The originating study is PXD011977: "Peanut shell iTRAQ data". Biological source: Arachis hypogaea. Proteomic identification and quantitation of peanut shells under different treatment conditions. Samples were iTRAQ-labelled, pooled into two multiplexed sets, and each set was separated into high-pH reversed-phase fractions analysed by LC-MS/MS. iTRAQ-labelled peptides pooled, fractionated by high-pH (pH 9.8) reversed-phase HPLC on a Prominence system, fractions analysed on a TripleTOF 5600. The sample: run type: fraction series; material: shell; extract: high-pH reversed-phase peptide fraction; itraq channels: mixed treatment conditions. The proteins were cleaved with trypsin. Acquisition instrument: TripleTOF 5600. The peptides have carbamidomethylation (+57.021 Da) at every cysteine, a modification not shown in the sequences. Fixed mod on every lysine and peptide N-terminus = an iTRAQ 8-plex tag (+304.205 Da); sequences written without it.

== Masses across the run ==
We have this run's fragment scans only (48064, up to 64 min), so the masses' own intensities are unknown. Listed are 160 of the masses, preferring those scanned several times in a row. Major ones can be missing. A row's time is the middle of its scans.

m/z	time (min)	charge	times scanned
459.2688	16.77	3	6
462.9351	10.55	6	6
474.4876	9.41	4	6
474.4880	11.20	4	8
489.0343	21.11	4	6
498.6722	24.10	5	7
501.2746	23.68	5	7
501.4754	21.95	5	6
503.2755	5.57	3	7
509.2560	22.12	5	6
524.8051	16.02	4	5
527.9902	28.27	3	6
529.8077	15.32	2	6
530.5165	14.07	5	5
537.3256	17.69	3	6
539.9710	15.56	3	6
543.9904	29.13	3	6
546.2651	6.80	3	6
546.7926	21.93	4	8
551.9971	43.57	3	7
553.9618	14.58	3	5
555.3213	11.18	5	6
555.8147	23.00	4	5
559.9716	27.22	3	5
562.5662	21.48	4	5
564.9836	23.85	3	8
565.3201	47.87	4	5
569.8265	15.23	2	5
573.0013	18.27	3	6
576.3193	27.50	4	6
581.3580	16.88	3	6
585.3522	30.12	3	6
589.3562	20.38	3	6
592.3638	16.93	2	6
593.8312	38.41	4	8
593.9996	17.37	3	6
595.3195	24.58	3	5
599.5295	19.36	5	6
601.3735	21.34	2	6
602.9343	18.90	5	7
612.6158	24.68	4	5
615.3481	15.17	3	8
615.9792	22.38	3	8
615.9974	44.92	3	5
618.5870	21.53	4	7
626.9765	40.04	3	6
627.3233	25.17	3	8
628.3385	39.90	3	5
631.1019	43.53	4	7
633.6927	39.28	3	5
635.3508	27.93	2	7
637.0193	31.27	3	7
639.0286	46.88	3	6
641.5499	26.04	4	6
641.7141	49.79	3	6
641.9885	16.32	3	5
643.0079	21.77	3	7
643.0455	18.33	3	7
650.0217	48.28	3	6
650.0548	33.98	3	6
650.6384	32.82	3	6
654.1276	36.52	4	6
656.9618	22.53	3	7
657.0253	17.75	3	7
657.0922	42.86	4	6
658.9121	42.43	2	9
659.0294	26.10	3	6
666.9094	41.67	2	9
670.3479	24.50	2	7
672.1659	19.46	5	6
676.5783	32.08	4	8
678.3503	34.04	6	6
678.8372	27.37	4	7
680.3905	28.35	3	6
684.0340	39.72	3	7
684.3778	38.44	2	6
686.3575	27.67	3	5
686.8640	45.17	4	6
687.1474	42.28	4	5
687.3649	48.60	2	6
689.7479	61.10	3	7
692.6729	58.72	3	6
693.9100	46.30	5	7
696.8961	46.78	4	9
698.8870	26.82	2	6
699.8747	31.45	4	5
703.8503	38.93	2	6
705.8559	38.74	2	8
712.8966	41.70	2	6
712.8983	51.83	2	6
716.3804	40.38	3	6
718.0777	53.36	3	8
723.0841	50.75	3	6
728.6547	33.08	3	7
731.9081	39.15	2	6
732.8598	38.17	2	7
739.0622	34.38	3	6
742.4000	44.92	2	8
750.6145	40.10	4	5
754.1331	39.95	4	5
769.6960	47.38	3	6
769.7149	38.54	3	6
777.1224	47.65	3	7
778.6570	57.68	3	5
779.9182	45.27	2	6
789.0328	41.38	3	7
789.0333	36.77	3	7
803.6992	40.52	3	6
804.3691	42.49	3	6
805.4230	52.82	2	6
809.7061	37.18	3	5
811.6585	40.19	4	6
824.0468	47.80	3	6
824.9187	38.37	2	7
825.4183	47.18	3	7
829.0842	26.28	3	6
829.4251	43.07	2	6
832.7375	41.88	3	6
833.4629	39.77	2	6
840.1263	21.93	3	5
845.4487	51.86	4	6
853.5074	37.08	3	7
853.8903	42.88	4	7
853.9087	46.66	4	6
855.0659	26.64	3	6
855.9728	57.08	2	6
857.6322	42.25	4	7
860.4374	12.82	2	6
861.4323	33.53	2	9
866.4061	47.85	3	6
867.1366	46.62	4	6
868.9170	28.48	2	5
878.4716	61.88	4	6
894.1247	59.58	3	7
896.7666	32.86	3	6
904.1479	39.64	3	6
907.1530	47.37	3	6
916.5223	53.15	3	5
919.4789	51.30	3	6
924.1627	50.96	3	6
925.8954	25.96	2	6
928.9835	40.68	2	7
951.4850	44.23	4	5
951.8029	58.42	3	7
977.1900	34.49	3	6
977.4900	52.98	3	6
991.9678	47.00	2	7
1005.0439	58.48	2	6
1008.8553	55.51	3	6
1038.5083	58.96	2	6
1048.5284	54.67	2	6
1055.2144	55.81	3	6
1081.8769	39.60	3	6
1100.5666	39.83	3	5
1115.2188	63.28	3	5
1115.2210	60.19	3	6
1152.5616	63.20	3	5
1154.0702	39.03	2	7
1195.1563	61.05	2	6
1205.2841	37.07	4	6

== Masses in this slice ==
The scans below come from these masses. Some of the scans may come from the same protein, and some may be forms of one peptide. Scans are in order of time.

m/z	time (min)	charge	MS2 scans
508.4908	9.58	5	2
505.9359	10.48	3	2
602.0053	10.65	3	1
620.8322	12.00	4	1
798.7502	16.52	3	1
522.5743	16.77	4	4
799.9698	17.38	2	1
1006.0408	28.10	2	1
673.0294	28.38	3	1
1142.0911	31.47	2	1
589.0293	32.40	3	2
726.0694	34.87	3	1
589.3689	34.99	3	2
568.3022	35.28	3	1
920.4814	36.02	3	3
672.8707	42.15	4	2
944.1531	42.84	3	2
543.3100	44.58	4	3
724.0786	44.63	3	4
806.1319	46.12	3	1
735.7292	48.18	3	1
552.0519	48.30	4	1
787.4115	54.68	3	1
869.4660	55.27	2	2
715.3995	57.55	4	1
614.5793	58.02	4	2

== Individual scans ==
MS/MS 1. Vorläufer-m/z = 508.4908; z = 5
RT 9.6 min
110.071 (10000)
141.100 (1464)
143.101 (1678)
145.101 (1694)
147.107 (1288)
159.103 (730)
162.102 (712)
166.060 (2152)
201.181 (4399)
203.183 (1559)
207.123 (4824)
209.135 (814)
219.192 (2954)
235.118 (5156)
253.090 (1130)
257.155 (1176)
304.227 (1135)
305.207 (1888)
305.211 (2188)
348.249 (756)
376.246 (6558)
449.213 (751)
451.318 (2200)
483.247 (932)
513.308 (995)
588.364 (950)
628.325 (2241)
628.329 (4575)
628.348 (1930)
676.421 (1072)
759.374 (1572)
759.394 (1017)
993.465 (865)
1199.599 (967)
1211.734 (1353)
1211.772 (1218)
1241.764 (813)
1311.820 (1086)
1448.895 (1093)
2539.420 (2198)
Putative peptide: AHDMPHPHVDLTKK (confident, 99%)
Explained peaks:
* 110.071 = Imm-H
* 257.155 = b2++
* 305.211 = intact tag
* 348.249 = a1+
* 376.246 = b1+
* 449.213 = internal-PHVD
* 451.318 = y1+
* 513.308 = b2+
* 628.329 = b3+
* 759.374 = b4+
* 993.465 = b6+
* 1311.820 = y6+
* 1448.895 = y7+

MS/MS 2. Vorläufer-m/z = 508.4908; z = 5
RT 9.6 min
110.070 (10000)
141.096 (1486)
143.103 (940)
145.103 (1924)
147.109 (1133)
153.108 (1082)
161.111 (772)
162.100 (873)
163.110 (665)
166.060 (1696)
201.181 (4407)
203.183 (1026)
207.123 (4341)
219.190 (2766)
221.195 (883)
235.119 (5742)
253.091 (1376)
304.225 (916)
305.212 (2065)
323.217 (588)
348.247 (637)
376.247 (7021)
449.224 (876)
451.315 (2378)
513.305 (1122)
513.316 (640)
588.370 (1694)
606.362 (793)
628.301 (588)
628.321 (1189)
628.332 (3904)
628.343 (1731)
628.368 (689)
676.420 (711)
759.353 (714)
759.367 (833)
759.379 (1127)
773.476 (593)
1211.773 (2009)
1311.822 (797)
The same precursor as scan 1 and at about the same time. Shared peaks include that scan's b1+, b2+, b3+, b4+ and y1+.
Putative peptide: AHDMPHPHVDLTKK (confident, 99%)
Explained peaks:
* 110.070 = Imm-H
* 305.212 = intact tag
* 376.247 = b1+
* 451.315 = y1+
* 513.305 = b2+
* 628.332 = b3+
* 759.367 = b4+
* 773.476 = y8++

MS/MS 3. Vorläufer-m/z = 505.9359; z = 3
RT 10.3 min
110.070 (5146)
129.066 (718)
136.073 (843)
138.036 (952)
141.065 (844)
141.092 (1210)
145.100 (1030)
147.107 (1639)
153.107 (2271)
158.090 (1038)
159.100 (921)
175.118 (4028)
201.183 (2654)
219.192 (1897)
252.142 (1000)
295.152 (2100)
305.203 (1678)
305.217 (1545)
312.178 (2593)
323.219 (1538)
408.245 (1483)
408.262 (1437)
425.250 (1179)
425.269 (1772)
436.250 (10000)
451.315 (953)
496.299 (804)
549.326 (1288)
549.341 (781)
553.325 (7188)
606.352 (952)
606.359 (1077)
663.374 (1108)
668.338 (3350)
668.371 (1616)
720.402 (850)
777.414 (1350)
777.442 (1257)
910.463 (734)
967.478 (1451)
Putative peptide: MLGGGGADGAIHR (confident, 99%)
Explained peaks:
* 110.070 = Imm-H
* 129.066 = internal-GA
* 158.090 = y1-NH3+
* 175.118 = y1+
* 295.152 = y2-NH3+
* 312.178 = y2+
* 408.262 = a1+
* 425.269 = y3+
* 436.250 = b1+
* 496.299 = y4+
* 549.341 = b2+
* 553.325 = y5+
* 606.359 = b3+
* 663.374 = b4+
* 668.338 = y6+
* 720.402 = b5+
* 777.414 = b6+
* 910.463 = y10+
* 967.478 = y11+

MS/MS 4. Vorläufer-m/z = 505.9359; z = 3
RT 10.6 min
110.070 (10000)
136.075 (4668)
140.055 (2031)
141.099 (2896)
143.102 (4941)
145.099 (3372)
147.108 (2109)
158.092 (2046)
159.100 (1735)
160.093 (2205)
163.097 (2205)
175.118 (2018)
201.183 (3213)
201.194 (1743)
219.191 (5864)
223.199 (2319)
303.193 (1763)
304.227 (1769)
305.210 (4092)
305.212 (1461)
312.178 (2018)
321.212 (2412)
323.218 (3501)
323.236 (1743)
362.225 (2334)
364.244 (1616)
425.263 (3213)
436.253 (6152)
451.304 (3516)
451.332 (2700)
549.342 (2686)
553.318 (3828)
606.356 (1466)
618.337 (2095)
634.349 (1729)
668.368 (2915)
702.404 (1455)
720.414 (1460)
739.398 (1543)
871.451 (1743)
Same precursor as scan 3 and at about the same time. Recurring here: scan 3's b1+, b2+, b3+, b5+, y1+, y2+, y3+ and y5+.
Putative peptide: MLGGGGADGAIHR (confident, 99%)
Explained peaks:
* 110.070 = Imm-H
* 158.092 = y1-NH3+
* 175.118 = y1+
* 305.212 = intact tag
* 312.178 = y2+
* 425.263 = y3+
* 436.253 = b1+
* 549.342 = b2+
* 553.318 = y5+
* 606.356 = b3+
* 702.404 = b5-H2O+
* 720.414 = b5+
* 739.398 = y7+

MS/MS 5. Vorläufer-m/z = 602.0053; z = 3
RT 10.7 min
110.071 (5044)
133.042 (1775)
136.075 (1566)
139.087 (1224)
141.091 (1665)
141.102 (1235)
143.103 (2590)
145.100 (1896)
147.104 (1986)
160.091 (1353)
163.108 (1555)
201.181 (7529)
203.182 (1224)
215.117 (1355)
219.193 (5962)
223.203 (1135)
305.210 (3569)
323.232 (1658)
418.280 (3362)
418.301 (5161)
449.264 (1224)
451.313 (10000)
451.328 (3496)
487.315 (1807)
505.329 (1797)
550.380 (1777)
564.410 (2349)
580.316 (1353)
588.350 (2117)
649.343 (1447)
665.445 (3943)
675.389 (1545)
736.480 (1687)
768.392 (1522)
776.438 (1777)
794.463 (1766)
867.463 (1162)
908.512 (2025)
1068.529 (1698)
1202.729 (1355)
Putative peptide: ISTSTNCATIK (confident, 99%)
Explained peaks:
* 133.042 = Imm-C(cam)
* 305.210 = intact tag
* 418.301 = b1+
* 451.313 = y1+
* 487.315 = b2-H2O+
* 505.329 = b2+
* 564.410 = y2+
* 665.445 = y3+
* 675.389 = b4-H2O+
* 736.480 = y4+
* 776.438 = b5-H2O+
* 794.463 = b5+
* 908.512 = b6+
* 1068.529 = b7+

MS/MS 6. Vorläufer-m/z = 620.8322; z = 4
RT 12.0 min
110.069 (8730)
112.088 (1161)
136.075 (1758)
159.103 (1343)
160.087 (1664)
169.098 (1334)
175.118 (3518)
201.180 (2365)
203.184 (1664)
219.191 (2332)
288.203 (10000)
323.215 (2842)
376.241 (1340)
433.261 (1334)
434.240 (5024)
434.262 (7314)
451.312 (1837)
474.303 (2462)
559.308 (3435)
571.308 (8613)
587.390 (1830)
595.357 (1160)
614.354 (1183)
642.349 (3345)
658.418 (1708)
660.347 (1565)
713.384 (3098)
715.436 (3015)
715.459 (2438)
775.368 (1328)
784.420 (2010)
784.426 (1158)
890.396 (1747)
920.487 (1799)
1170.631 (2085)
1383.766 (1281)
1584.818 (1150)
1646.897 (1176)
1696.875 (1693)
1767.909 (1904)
Putative peptide: EHAAALAEGRPAPALSGSSDIR (probable, 90%)
Explained peaks:
* 110.069 = Imm-H
* 169.098 = internal-PA
* 175.118 = y1+
* 288.203 = y2+
* 434.262 = b1+
* 571.308 = b2+
* 614.354 = a3+
* 642.349 = b3+
* 713.384 = b4+
* 784.426 = b5+
* 1170.631 = y12+
* 1646.897 = b14+
* 1696.875 = y17+
* 1767.909 = y18+

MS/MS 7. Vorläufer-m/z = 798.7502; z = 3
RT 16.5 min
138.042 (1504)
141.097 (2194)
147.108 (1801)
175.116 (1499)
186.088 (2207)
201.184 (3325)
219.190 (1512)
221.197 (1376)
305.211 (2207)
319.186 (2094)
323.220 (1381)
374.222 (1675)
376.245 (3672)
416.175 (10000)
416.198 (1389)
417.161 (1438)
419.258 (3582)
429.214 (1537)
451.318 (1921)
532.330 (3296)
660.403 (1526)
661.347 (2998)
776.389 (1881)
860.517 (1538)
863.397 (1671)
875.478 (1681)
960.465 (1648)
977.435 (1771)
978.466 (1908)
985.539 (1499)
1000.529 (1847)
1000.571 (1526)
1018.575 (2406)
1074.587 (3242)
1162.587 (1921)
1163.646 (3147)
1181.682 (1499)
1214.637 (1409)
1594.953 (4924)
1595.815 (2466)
Putative peptide: ALGSGQGQAASALNSDSSLQAR with an M+1 precursor (likely, 70%)
Explained peaks:
* 175.116 = y1+
* 305.211 = intact tag
* 374.222 = y3+
* 376.245 = b1+
* 661.347 = y6+
* 776.389 = y7+
* 875.478 = b7+
* 985.539 = b8-H2O+
* 1074.587 = b9+
* 1214.637 = b11-H2O+

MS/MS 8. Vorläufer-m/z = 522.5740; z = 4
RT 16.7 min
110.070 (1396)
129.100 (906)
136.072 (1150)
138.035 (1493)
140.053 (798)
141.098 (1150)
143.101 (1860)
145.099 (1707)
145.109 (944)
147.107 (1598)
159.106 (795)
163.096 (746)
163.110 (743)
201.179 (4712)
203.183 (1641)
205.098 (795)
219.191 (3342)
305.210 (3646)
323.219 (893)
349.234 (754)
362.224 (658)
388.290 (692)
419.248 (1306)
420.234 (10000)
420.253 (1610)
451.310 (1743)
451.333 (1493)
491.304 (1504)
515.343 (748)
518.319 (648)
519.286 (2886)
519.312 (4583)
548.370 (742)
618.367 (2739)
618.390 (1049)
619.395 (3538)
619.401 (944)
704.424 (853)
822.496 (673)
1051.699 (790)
Putative peptide: DVVFGVDKPAK (probable, 90%)
Explained peaks:
* 305.210 = intact tag
* 420.234 = b1+
* 451.310 = y1+
* 491.304 = a2+
* 518.319 = precursor-NH3++++
* 519.312 = b2+
* 618.367 = b3+
* 619.401 = y3+
* 1051.699 = y4+

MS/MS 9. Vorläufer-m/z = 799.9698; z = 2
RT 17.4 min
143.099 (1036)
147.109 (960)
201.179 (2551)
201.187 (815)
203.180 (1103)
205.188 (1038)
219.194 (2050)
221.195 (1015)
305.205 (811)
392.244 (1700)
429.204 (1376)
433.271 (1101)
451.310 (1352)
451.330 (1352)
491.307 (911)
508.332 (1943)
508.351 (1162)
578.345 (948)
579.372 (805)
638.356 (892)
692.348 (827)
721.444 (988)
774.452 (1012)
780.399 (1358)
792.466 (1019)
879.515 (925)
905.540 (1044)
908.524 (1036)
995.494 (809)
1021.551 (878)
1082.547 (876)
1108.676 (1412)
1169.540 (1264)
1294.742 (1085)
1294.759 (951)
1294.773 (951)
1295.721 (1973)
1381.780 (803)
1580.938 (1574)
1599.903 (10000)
Putative peptide: SVSITLADGK (probable, 90%)
Explained peaks:
* 392.244 = b1+
* 451.310 = y1+
* 491.307 = b2+
* 508.332 = y2+
* 578.345 = b3+
* 774.452 = b5-H2O+
* 792.466 = b5+
* 905.540 = b6+
* 908.524 = y6+

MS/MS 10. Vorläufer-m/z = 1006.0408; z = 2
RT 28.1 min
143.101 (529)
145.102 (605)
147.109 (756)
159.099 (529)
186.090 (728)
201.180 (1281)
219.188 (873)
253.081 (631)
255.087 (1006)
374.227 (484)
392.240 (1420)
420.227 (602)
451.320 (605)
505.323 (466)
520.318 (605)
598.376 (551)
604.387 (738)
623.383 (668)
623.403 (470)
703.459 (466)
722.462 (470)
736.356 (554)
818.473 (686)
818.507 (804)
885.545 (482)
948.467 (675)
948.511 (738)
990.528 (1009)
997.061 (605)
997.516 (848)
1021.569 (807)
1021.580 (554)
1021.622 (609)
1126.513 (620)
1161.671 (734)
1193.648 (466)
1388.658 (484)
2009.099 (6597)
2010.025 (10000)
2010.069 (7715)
Putative peptide: SIVVN[+0.9840]GDPYYFK (probable, 90%)
Explained peaks:
* 392.240 = b1+
* 451.320 = y1+
* 505.323 = b2+
* 598.376 = y2+
* 604.387 = b3+
* 703.459 = b4+
* 818.507 = b5+
* 990.528 = b7+
* 997.061 = precursor-H2O++
* 997.516 = precursor-NH3++
* 1021.569 = y5+

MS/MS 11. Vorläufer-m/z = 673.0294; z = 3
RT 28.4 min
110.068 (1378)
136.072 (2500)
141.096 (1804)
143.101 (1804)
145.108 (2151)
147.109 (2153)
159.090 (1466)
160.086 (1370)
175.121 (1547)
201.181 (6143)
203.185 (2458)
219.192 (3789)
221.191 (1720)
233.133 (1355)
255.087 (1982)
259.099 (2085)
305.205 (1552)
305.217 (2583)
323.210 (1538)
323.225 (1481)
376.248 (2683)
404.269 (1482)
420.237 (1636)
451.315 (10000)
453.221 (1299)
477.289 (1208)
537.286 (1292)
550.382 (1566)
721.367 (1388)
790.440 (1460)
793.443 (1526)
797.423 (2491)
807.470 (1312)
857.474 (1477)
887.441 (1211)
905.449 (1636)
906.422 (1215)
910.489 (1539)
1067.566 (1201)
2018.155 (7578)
Putative peptide: ATEDTTLAICWK (probable, 90%)
Explained peaks:
* 159.090 = Imm-W
* 376.248 = b1+
* 451.315 = y1+
* 477.289 = b2+
* 721.367 = b4+
* 797.423 = y3+
* 905.449 = b6-H2O+

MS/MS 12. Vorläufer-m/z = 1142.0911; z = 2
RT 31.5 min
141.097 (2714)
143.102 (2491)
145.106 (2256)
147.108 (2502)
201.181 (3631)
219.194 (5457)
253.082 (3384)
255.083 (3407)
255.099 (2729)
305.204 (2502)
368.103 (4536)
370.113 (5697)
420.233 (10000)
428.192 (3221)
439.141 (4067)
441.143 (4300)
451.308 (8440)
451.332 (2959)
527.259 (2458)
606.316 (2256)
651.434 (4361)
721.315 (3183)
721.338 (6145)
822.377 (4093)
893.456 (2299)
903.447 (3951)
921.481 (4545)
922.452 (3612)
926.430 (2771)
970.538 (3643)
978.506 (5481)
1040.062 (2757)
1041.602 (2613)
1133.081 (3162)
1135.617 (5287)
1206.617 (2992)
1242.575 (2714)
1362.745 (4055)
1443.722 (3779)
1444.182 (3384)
Putative peptide: DWDTVGYTAGFDTVK (confident, 99%)
Explained peaks:
* 420.233 = b1+
* 451.308 = y1+
* 606.316 = b2+
* 651.434 = y3+
* 721.338 = b3+
* 822.377 = b4+
* 903.447 = b5-H2O+
* 970.538 = y6+
* 1041.602 = y7+
* 1133.081 = precursor-H2O++
* 1242.575 = b8+
* 1362.745 = y10+

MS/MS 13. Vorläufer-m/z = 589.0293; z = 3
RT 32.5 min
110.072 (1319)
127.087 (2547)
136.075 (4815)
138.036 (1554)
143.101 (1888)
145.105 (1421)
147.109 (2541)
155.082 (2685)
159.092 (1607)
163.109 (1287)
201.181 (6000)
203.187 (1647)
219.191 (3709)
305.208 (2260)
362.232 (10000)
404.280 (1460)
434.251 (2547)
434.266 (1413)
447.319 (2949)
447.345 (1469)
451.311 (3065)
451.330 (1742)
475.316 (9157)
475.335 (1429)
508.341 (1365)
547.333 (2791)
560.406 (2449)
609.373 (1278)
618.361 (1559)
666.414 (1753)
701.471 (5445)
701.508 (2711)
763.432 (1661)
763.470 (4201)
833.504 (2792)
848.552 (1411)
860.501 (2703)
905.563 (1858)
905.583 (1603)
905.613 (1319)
Putative peptide: GILLFGPPGTGK (probable, 85%)
Explained peaks:
* 362.232 = b1+
* 447.319 = a2+
* 451.311 = y1+
* 475.316 = b2+
* 508.341 = y2+
* 560.406 = a3+
* 666.414 = y4+
* 763.470 = y5+
* 848.552 = b5+
* 860.501 = y6+
* 905.583 = b6+

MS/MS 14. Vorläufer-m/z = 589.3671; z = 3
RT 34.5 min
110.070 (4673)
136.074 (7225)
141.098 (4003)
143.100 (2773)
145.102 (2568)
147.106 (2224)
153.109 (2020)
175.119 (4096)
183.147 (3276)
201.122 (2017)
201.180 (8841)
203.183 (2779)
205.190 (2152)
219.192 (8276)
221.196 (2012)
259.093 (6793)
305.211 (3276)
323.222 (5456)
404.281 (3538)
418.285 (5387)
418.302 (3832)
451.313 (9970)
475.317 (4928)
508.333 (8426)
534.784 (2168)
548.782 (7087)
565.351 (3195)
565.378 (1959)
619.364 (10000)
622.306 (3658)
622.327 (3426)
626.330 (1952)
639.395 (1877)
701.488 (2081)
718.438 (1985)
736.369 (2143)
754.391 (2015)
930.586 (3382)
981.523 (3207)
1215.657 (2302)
Putative peptide: VALITGAASGIGK (possible, 50%) / VAIITGAASGLGK (possible, 50%)
Explained peaks (first sequence):
* 305.211 = intact tag
* 404.281 = b1+
* 451.313 = y1+
* 475.317 = b2+
* 508.333 = y2+
* 701.488 = b4+
* 930.586 = b7+

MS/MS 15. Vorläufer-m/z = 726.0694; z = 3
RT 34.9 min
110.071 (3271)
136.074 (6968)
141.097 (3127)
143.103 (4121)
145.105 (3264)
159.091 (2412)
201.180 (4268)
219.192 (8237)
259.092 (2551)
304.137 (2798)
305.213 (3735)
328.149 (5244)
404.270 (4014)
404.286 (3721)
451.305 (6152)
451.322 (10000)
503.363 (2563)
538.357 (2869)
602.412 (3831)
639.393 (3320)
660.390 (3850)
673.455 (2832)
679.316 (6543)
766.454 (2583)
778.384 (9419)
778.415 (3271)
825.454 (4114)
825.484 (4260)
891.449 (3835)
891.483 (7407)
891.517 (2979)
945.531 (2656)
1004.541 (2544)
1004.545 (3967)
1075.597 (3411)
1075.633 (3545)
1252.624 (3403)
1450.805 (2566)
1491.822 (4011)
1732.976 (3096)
Putative peptide: GDSDVIIAYLGETSK (confident, 99%)
Explained peaks:
* 136.074 = Imm-Y
* 305.213 = intact tag
* 451.322 = y1+
* 538.357 = y2+
* 639.393 = y3+
* 679.316 = b4+
* 778.384 = b5+
* 825.454 = y5+
* 891.483 = b6+
* 1004.545 = b7+
* 1075.597 = b8+

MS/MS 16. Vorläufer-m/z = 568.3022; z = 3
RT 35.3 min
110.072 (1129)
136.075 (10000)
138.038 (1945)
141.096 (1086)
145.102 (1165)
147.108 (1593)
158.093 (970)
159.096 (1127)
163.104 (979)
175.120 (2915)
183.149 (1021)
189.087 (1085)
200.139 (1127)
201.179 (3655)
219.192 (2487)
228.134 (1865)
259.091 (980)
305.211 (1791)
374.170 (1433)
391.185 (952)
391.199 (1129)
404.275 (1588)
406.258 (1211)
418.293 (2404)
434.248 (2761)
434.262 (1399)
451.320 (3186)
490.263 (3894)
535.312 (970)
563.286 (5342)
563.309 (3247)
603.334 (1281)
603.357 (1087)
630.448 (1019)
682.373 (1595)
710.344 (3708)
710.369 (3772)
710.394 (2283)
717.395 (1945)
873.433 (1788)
Putative peptide: EEFYLNIVSER (confident, 99%)
Explained peaks:
* 136.075 = Imm-Y
* 158.093 = y1-NH3+
* 175.120 = y1+
* 374.170 = y3-NH3+
* 391.199 = y3+
* 406.258 = a1+
* 434.262 = b1+
* 490.263 = y4+
* 535.312 = a2+
* 563.309 = b2+
* 603.357 = y5+
* 682.373 = a3+
* 710.369 = b3+
* 717.395 = y6+
* 873.433 = b4+

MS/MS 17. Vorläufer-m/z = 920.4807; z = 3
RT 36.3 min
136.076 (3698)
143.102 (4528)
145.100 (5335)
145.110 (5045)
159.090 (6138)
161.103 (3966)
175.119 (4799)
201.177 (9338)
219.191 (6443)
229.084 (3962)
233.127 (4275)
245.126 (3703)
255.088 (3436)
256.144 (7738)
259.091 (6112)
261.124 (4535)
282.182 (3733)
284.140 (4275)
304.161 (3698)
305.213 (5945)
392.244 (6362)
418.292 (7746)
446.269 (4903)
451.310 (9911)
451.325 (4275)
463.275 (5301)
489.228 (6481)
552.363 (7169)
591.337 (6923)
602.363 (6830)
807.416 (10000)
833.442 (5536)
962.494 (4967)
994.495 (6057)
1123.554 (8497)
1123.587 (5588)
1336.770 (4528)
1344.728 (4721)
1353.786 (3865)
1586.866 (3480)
Putative peptide: SAQTDSTQPWPYLDEALTK (probable, 90%)
Explained peaks:
* 136.076 = Imm-Y
* 159.090 = Imm-W
* 305.213 = intact tag
* 392.244 = b1+
* 451.325 = y1+
* 463.275 = b2+
* 552.363 = y2+
* 591.337 = b3+
* 807.416 = b5+
* 1123.554 = b8+

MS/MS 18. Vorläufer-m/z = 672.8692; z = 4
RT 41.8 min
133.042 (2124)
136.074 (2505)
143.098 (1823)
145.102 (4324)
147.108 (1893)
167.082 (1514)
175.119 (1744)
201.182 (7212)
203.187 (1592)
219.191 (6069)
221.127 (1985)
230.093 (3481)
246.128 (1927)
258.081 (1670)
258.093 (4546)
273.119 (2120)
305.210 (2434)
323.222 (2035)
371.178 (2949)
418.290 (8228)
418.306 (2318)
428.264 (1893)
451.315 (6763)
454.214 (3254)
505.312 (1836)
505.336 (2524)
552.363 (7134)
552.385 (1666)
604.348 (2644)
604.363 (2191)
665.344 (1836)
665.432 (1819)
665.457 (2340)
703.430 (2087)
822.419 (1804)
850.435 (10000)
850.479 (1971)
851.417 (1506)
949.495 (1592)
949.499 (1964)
Putative peptide: LSCGQVNSALAPCITFLTK (probable, 90%)
Explained peaks:
* 133.042 = Imm-C(cam)
* 273.119 = internal-NSA
* 305.210 = intact tag
* 418.290 = b1+
* 451.315 = y1+
* 505.312 = y6-NH3++
* 505.336 = b2+
* 552.363 = y2+
* 665.344 = b3+
* 665.457 = y3+
* 850.435 = b5+
* 949.499 = b6+

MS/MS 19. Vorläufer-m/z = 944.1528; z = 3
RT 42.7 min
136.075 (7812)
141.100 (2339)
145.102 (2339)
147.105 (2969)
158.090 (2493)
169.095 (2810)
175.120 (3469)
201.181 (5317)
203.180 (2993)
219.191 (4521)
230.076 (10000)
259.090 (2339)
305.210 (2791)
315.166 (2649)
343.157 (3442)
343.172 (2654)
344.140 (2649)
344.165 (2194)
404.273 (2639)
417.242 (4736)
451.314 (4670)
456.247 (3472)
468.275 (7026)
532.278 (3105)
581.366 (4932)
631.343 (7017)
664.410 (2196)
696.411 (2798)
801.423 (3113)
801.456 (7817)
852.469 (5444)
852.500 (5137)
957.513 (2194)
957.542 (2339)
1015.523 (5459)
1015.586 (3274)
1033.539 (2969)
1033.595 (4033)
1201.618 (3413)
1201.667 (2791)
Putative peptide: YLTTSYPALEGSGNDGVAVVDELR (probable, 90%)
Explained peaks:
* 136.075 = Imm-Y
* 158.090 = y1-NH3+
* 175.120 = y1+
* 230.076 = internal-ND
* 417.242 = y3+
* 468.275 = b1+
* 532.278 = y4+
* 581.366 = b2+
* 631.343 = y5+
* 664.410 = b3-H2O+
* 801.456 = y7+
* 852.469 = b5-H2O+
* 957.542 = y9+
* 1015.523 = b6-H2O+
* 1033.539 = b6+
* 1201.618 = b8+

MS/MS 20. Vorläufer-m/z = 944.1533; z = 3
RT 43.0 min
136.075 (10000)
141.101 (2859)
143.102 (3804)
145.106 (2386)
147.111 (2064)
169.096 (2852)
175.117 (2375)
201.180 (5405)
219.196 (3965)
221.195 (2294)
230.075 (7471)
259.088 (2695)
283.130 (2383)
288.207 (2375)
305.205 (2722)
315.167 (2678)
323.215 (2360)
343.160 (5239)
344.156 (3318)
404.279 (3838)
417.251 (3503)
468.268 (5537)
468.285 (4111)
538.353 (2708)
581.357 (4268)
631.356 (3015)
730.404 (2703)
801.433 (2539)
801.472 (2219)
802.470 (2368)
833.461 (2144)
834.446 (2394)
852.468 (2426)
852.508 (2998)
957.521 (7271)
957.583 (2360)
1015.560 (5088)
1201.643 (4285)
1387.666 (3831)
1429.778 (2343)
The same precursor as scan 19 and at about the same time. The peaks in common include that scan's b1+, b2+, b8+, y1+, y3+ and y9+.
Putative peptide: YLTTSYPALEGSGNDGVAVVDELR (probable, 90%)
Explained peaks:
* 136.075 = Imm-Y
* 175.117 = y1+
* 288.207 = y2+
* 343.160 = internal-DGVA
* 417.251 = y3+
* 468.268 = b1+
* 581.357 = b2+
* 730.404 = y6+
* 801.433 = y7+
* 852.468 = b5-H2O+
* 957.521 = y9+
* 1015.560 = b6-H2O+
* 1201.643 = b8+
* 1387.666 = y14+

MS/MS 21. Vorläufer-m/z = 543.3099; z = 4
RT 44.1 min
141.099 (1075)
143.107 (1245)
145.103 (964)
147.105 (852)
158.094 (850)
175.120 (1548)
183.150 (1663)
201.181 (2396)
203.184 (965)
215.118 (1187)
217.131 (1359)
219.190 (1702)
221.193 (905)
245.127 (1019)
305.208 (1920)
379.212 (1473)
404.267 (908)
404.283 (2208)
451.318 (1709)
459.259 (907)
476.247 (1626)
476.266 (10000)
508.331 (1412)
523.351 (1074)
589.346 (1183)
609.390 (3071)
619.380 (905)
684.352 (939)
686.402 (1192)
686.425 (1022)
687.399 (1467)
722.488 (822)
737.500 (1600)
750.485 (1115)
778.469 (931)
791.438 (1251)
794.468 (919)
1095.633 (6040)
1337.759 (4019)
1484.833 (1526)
Putative peptide: KWGDIEFPLPFGR (confident, 99%)
Explained peaks:
* 158.094 = y1-NH3+
* 175.120 = y1+
* 215.118 = y2-NH3+
* 245.127 = internal-FP
* 379.212 = y3+
* 476.266 = y4+
* 589.346 = y5+
* 686.402 = y6+
* 737.500 = b1+
* 791.438 = b8++
* 1095.633 = b4+
* 1337.759 = b6+
* 1484.833 = b7+

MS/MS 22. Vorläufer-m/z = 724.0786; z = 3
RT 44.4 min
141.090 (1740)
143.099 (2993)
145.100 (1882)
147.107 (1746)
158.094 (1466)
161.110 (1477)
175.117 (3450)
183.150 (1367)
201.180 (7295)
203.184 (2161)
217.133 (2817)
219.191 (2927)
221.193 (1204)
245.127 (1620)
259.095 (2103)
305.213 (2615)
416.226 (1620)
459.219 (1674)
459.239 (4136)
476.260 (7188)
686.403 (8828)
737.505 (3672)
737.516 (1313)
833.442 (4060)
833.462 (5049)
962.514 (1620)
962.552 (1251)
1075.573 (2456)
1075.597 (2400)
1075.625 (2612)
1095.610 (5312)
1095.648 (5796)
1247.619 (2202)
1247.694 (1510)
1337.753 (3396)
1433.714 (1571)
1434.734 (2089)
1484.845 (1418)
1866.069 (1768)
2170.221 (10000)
Same neutral mass as scan 21, in a different charge state and at about the same time. Recurring here: that scan's b1+, b4+, b6+, b7+, y1+, y4+ and y6+.
Putative peptide: KWGDIEFPLPFGR (confident, 99%)
Explained peaks:
* 158.094 = y1-NH3+
* 175.117 = y1+
* 217.133 = internal-FP-CO
* 245.127 = internal-FP
* 305.213 = intact tag
* 459.239 = y4-NH3+
* 476.260 = y4+
* 686.403 = y6+
* 737.516 = b1+
* 833.462 = y7+
* 962.514 = y8+
* 1075.597 = y9+
* 1095.648 = b4+
* 1247.619 = y11+
* 1337.753 = b6+
* 1433.714 = y12+
* 1484.845 = b7+
* 2170.221 = precursor+

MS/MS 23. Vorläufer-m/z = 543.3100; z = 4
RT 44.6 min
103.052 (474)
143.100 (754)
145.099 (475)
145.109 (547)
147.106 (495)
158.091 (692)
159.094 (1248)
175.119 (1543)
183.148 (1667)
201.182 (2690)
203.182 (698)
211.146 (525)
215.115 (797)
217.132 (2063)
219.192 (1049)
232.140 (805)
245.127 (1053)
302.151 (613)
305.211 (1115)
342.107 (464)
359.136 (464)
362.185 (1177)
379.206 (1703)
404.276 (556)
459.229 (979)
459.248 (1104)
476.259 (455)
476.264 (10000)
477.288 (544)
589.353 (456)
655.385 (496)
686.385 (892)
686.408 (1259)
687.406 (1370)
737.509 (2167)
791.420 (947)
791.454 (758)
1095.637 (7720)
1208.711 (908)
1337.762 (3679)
Same precursor as scan 21 and at about the same time. The peaks in common include that scan's b4+, b6+, b8++, y1+, y3+, y4+, y5+ and y6+.
Putative peptide: KWGDIEFPLPFGR (confident, 99%)
Explained peaks:
* 158.091 = y1-NH3+
* 159.094 = Imm-W
* 175.119 = y1+
* 183.148 = internal-PL-CO
* 211.146 = internal-PL
* 215.115 = y2-NH3+
* 217.132 = internal-FP-CO
* 232.140 = y2+
* 245.127 = internal-FP
* 302.151 = internal-PFG
* 305.211 = intact tag
* 359.136 = internal-WGD
* 362.185 = y3-NH3+
* 379.206 = y3+
* 459.229 = y4-NH3+
* 476.264 = y4+
* 589.353 = y5+
* 686.408 = y6+
* 737.509 = b1+
* 791.454 = b8++
* 1095.637 = b4+
* 1208.711 = b5+
* 1337.762 = b6+

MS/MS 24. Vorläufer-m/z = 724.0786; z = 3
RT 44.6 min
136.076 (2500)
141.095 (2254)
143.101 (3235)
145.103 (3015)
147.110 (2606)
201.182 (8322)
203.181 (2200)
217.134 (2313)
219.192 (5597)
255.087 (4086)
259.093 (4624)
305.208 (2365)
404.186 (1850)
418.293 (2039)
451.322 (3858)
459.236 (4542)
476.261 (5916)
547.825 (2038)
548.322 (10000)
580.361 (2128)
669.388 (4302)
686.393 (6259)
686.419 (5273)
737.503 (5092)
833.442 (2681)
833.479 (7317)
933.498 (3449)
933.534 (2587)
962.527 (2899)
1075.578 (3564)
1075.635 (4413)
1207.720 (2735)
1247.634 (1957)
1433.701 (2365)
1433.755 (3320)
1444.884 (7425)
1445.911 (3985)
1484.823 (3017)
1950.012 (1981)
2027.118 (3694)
The same precursor as scan 22 and at about the same time. Shared peaks include scan 22's b7+, y4+, y6+, y7+, y8+, y9+, y11+ and y12+.
Putative peptide: KWGDIEFPLPFGR (confident, 99%)
Explained peaks:
* 305.208 = intact tag
* 459.236 = y4-NH3+
* 476.261 = y4+
* 548.322 = b4++
* 669.388 = b6++
* 686.393 = y6+
* 737.503 = b1+
* 833.479 = y7+
* 962.527 = y8+
* 1075.578 = y9+
* 1247.634 = y11+
* 1433.701 = y12+
* 1484.823 = b7+

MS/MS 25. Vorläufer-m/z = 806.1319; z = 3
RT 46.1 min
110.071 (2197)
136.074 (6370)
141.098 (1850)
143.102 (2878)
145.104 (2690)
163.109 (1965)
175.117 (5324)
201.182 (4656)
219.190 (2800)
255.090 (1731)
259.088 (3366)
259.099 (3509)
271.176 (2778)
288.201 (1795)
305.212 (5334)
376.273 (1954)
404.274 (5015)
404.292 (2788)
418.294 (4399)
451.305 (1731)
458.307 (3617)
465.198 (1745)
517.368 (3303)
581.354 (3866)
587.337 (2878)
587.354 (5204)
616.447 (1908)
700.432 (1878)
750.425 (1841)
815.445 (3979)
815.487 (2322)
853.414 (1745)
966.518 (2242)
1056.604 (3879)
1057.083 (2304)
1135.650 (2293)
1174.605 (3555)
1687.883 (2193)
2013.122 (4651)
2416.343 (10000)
Putative peptide: VLVLAATNRPFDLDEAVIR (probable, 90%)
Explained peaks:
* 175.117 = y1+
* 271.176 = y2-NH3+
* 288.201 = y2+
* 305.212 = intact tag
* 404.274 = b1+
* 458.307 = y4+
* 517.368 = b2+
* 587.354 = y5+
* 1056.604 = b17-NH3++
* 1174.605 = y10+
* 1687.883 = y15+
* 2013.122 = y18+

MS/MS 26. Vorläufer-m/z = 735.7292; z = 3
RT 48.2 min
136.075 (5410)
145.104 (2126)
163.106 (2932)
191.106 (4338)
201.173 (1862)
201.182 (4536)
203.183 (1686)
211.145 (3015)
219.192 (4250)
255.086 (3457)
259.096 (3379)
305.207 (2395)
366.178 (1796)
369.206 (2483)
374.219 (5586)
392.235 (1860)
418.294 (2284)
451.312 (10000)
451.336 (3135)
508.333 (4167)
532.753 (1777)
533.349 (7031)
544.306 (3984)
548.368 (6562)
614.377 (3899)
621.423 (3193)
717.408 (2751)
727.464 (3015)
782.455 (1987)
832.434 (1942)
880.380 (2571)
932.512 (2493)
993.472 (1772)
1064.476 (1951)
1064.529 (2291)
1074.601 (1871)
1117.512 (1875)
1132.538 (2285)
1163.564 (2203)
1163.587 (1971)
Putative peptide: SEDN[+0.9840]EIAVIAMLYK (likely, 75%)
Explained peaks:
* 136.075 = Imm-Y
* 392.235 = b1+
* 451.312 = y1+
* 614.377 = y2+
* 727.464 = y3+
* 880.380 = b5+
* 993.472 = b6+
* 1163.564 = b8+

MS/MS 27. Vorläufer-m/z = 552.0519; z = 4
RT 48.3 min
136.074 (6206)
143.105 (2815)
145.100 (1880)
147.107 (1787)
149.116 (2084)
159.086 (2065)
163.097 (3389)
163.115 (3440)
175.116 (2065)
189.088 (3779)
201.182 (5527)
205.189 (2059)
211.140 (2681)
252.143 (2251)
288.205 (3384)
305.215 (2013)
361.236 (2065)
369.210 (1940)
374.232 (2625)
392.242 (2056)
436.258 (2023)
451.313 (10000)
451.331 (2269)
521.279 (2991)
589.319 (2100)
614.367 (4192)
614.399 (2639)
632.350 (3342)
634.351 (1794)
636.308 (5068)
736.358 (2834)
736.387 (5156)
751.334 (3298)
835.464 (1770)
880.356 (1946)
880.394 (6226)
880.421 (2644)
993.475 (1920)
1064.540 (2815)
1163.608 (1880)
Putative peptide: SEDN[+0.9840]EIAVIAMLYK (confident, 98%)
Explained peaks:
* 136.074 = Imm-Y
* 392.242 = b1+
* 451.313 = y1+
* 521.279 = b2+
* 614.367 = y2+
* 636.308 = b3+
* 751.334 = b4+

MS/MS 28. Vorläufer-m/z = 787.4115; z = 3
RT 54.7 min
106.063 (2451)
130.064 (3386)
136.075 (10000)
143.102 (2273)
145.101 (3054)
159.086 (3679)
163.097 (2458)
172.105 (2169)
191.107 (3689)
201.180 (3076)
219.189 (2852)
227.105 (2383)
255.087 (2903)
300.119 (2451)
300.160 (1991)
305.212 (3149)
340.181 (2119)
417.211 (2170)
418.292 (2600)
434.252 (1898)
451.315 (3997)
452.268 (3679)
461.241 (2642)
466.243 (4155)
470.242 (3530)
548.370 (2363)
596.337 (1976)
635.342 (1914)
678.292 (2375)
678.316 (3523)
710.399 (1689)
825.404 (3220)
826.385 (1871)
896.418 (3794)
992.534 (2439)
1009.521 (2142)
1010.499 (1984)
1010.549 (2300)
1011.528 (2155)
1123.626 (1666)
Putative peptide: FGSNQTALLDLAFPDSFGR (probable, 90%)
Explained peaks:
* 305.212 = intact tag
* 466.243 = y4+
* 596.337 = b3+
* 678.316 = y6+
* 825.404 = y7+
* 896.418 = y8+
* 992.534 = b7-H2O+
* 1009.521 = y9+
* 1123.626 = b8+

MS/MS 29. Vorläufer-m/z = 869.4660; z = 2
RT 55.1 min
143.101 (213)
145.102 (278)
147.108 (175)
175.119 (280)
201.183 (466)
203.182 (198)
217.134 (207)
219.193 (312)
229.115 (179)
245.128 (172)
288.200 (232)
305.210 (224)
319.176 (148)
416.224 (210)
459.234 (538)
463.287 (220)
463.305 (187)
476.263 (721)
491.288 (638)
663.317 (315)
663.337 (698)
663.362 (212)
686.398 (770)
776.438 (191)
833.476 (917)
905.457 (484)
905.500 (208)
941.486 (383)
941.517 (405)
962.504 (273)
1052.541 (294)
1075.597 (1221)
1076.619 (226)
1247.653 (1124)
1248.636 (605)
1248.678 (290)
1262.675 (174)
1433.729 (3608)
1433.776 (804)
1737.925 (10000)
Against scan 21, the neutral mass is about 432.29 Da lighter. The peaks in common include scan 21's y1+, y4+ and y6+. Moved by the same mass: scan 21's b4+ to 663.337 (b3+ here), b6+ to 905.457 (b5+ here), b7+ to 1052.541 (b6+ here).
Putative peptide: WGDIEFPLPFGR (confident, 99%)
Explained peaks:
* 175.119 = y1+
* 459.234 = y4-NH3+
* 463.305 = a1+
* 476.263 = y4+
* 491.288 = b1+
* 663.337 = b3+
* 686.398 = y6+
* 776.438 = b4+
* 833.476 = y7+
* 905.457 = b5+
* 962.504 = y8+
* 1052.541 = b6+
* 1075.597 = y9+
* 1247.653 = y11+
* 1262.675 = b8+
* 1737.925 = precursor+

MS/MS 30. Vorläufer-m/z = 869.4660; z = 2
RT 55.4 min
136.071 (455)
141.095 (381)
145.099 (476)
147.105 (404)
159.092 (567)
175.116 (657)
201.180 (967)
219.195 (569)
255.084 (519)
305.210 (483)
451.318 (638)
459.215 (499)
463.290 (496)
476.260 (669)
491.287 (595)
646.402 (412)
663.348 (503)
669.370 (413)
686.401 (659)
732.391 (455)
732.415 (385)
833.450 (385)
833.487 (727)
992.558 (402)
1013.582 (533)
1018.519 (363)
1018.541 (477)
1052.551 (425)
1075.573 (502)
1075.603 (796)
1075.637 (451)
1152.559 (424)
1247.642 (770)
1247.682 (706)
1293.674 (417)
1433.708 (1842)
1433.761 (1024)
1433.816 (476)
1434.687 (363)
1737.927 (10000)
Same precursor as scan 29 and at about the same time. The peaks in common include scan 29's b1+, b3+, b6+, y1+, y4+, y6+, y9+ and y11+.
Putative peptide: WGDIEFPLPFGR (probable, 90%)
Explained peaks:
* 159.092 = Imm-W
* 175.116 = y1+
* 463.290 = a1+
* 476.260 = y4+
* 491.287 = b1+
* 663.348 = b3+
* 669.370 = y6-NH3+
* 686.401 = y6+
* 1052.551 = b6+
* 1075.603 = y9+
* 1247.642 = y11+
* 1737.927 = precursor+

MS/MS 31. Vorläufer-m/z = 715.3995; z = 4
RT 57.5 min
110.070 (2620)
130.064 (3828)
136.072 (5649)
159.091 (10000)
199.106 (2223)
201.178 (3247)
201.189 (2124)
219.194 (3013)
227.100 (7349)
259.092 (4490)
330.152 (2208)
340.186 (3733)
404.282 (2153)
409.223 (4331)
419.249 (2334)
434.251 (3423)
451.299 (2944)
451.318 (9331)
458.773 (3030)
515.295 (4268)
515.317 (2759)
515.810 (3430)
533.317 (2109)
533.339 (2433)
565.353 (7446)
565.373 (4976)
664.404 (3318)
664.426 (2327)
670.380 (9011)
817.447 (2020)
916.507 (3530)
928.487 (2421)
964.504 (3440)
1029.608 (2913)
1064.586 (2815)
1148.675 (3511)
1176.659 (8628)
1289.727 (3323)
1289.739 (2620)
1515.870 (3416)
Putative peptide: EVHFVLFLPEIYDTWVNK with an M+1 precursor (confident, 99%)
Explained peaks:
* 110.070 = Imm-H
* 136.072 = Imm-Y
* 159.091 = Imm-W
* 199.106 = internal-PE-CO
* 227.100 = internal-PE
* 340.186 = internal-LPE
* 409.223 = b4++
* 434.251 = b1+
* 451.318 = y1+
* 515.295 = b6++
* 515.317 = b2-H2O+
* 533.317 = b2+
* 565.353 = y2+
* 664.426 = y3+
* 670.380 = b3+
* 817.447 = b4+
* 916.507 = b5+
* 1029.608 = b6+
* 1176.659 = b7+
* 1289.739 = b8+
* 1515.870 = b10+

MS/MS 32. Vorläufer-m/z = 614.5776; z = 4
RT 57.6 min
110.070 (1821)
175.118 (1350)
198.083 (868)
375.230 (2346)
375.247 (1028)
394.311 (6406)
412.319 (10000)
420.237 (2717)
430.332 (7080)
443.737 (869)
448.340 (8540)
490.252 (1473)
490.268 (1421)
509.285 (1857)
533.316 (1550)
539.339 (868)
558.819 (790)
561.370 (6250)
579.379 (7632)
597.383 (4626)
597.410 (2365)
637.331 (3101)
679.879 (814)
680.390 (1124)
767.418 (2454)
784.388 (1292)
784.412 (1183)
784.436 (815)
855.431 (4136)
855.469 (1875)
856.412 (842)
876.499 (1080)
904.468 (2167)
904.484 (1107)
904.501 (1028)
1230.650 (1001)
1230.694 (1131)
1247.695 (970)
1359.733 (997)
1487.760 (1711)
Putative peptide: DLFSHLVNQEIAFFDVTR (confident, 99%)
Explained peaks:
* 110.070 = Imm-H
* 175.118 = y1+
* 375.230 = y3+
* 420.237 = b1+
* 443.737 = b5-H2O++
* 490.268 = y4+
* 509.285 = b6++
* 533.316 = b2+
* 558.819 = b7++
* 637.331 = y5+
* 679.879 = b9++
* 680.390 = b3+
* 767.418 = b4+
* 784.388 = y6+
* 855.431 = y7+
* 904.484 = b5+
* 1230.694 = b8+
* 1487.760 = b10+

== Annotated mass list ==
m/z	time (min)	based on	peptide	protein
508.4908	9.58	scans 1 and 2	AHDMPHPHVDLTKK	Cupin type-1 domain-containing protein (A0A445DN63)
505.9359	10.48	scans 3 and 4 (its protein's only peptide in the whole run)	MLGGGGADGAIHR	Macro domain-containing protein (A0A444YU81) (rests on one peptide)
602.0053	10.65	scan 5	ISTSTNCATIK	Non-specific lipid-transfer protein (B6CG41)
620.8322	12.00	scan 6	EHAAALAEGRPAPALSGSSDIR	AAA+ ATPase domain-containing protein (A0A445C241)
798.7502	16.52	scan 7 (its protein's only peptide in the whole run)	ALGSGQGQAASALNSDSSLQAR with an M+1 precursor (uncertain)	UBA domain-containing protein (A0A445CX87), if the peptide is right (rests on one peptide)
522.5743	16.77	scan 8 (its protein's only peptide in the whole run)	DVVFGVDKPAK	RRM domain-containing protein (A0A444XDJ1) (rests on one peptide)
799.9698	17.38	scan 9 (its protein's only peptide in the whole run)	SVSITLADGK	glutathione transferase (A0A445CHG4) (rests on one peptide)
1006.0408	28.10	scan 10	SIVVN[+0.9840]GDPYYFK	AAA+ ATPase domain-containing protein (A0A445C241)
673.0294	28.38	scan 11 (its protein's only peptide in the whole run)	ATEDTTLAICWK	Peptidase A1 domain-containing protein (A0A444WQ69) (rests on one peptide)
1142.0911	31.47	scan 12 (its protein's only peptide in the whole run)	DWDTVGYTAGFDTVK	NADH:ubiquinone oxidoreductase intermediate-associated protein 30 domain-containing protein (A0A444XBU1) (rests on one peptide)
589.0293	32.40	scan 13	GILLFGPPGTGK	AAA+ ATPase domain-containing protein (A0A445C241)
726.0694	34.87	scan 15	GDSDVIIAYLGETSK	Cupin type-1 domain-containing protein (A0A445DN63)
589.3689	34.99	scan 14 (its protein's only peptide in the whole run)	VALITGAASGIGK (I or L uncertain)	Secoisolariciresinol dehydrogenase (A0A445CMA2) (rests on one peptide)
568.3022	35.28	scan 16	EEFYLNIVSER	ATP citrate synthase (A0A445D8E6)
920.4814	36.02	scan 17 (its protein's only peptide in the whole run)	SAQTDSTQPWPYLDEALTK	Longin domain-containing protein (A0A445DY11) (rests on one peptide)
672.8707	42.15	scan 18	LSCGQVNSALAPCITFLTK	Non-specific lipid-transfer protein (B6CG41)
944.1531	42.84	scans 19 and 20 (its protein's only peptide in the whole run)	YLTTSYPALEGSGNDGVAVVDELR	Importin N-terminal domain-containing protein (A0A445CPG8) (rests on one peptide)
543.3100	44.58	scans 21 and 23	KWGDIEFPLPFGR	ATP citrate synthase (A0A445D8E6)
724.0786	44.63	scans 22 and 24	KWGDIEFPLPFGR	ATP citrate synthase (A0A445D8E6)
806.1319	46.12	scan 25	VLVLAATNRPFDLDEAVIR	AAA+ ATPase domain-containing protein (A0A445C241)
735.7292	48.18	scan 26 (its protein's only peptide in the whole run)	SEDN[+0.9840]EIAVIAMLYK (uncertain)	Alpha-carbonic anhydrase domain-containing protein (A0A445E7P8), if the peptide is right (rests on one peptide)
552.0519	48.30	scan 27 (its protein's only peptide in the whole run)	SEDN[+0.9840]EIAVIAMLYK	Alpha-carbonic anhydrase domain-containing protein (A0A445E7P8) (rests on one peptide)
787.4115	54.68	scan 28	FGSNQTALLDLAFPDSFGR	AAA+ ATPase domain-containing protein (A0A445C241)
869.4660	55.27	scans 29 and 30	WGDIEFPLPFGR	ATP citrate synthase (A0A445D8E6)
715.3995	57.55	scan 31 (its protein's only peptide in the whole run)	EVHFVLFLPEIYDTWVNK with an M+1 precursor	Macro domain-containing protein (A0A444YU81) (rests on one peptide)
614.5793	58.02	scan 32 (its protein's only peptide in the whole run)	DLFSHLVNQEIAFFDVTR	ABC transporter B family member (A0A445AZ78) (rests on one peptide)

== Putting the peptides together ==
- Scans 1, 2 and 15: 2 peptides of Cupin type-1 domain-containing protein (Ahy_A03g010686, A0A445DN63). These scans cover residues 162-176 and 234-247 of its 416 residues.
- Scans 3, 4 and 31: 2 peptides of Macro domain-containing protein (Ahy_B06g085344, A0A444YU81). These scans cover residues 97-109 and 220-237 of its 244 residues.
- Scans 5 and 18: 2 peptides of Non-specific lipid-transfer protein (B6CG41). These scans cover residues 1-19 and 81-91 of its 92 residues.
- Scans 6, 10, 13, 25 and 28: 5 peptides of AAA+ ATPase domain-containing protein (Ahy_A08g041238, A0A445C241). These scans cover residues 694-705, 741-759, 962-973, 1066-1084 and 1156-1177 of its 1227 residues.
- Scans 16, 21, 22, 23, 24, 29 and 30: 3 peptides of ATP citrate synthase (Ahy_A05g025243, A0A445D8E6). These scans cover residues 124-134 and 238-250 of its 432 residues.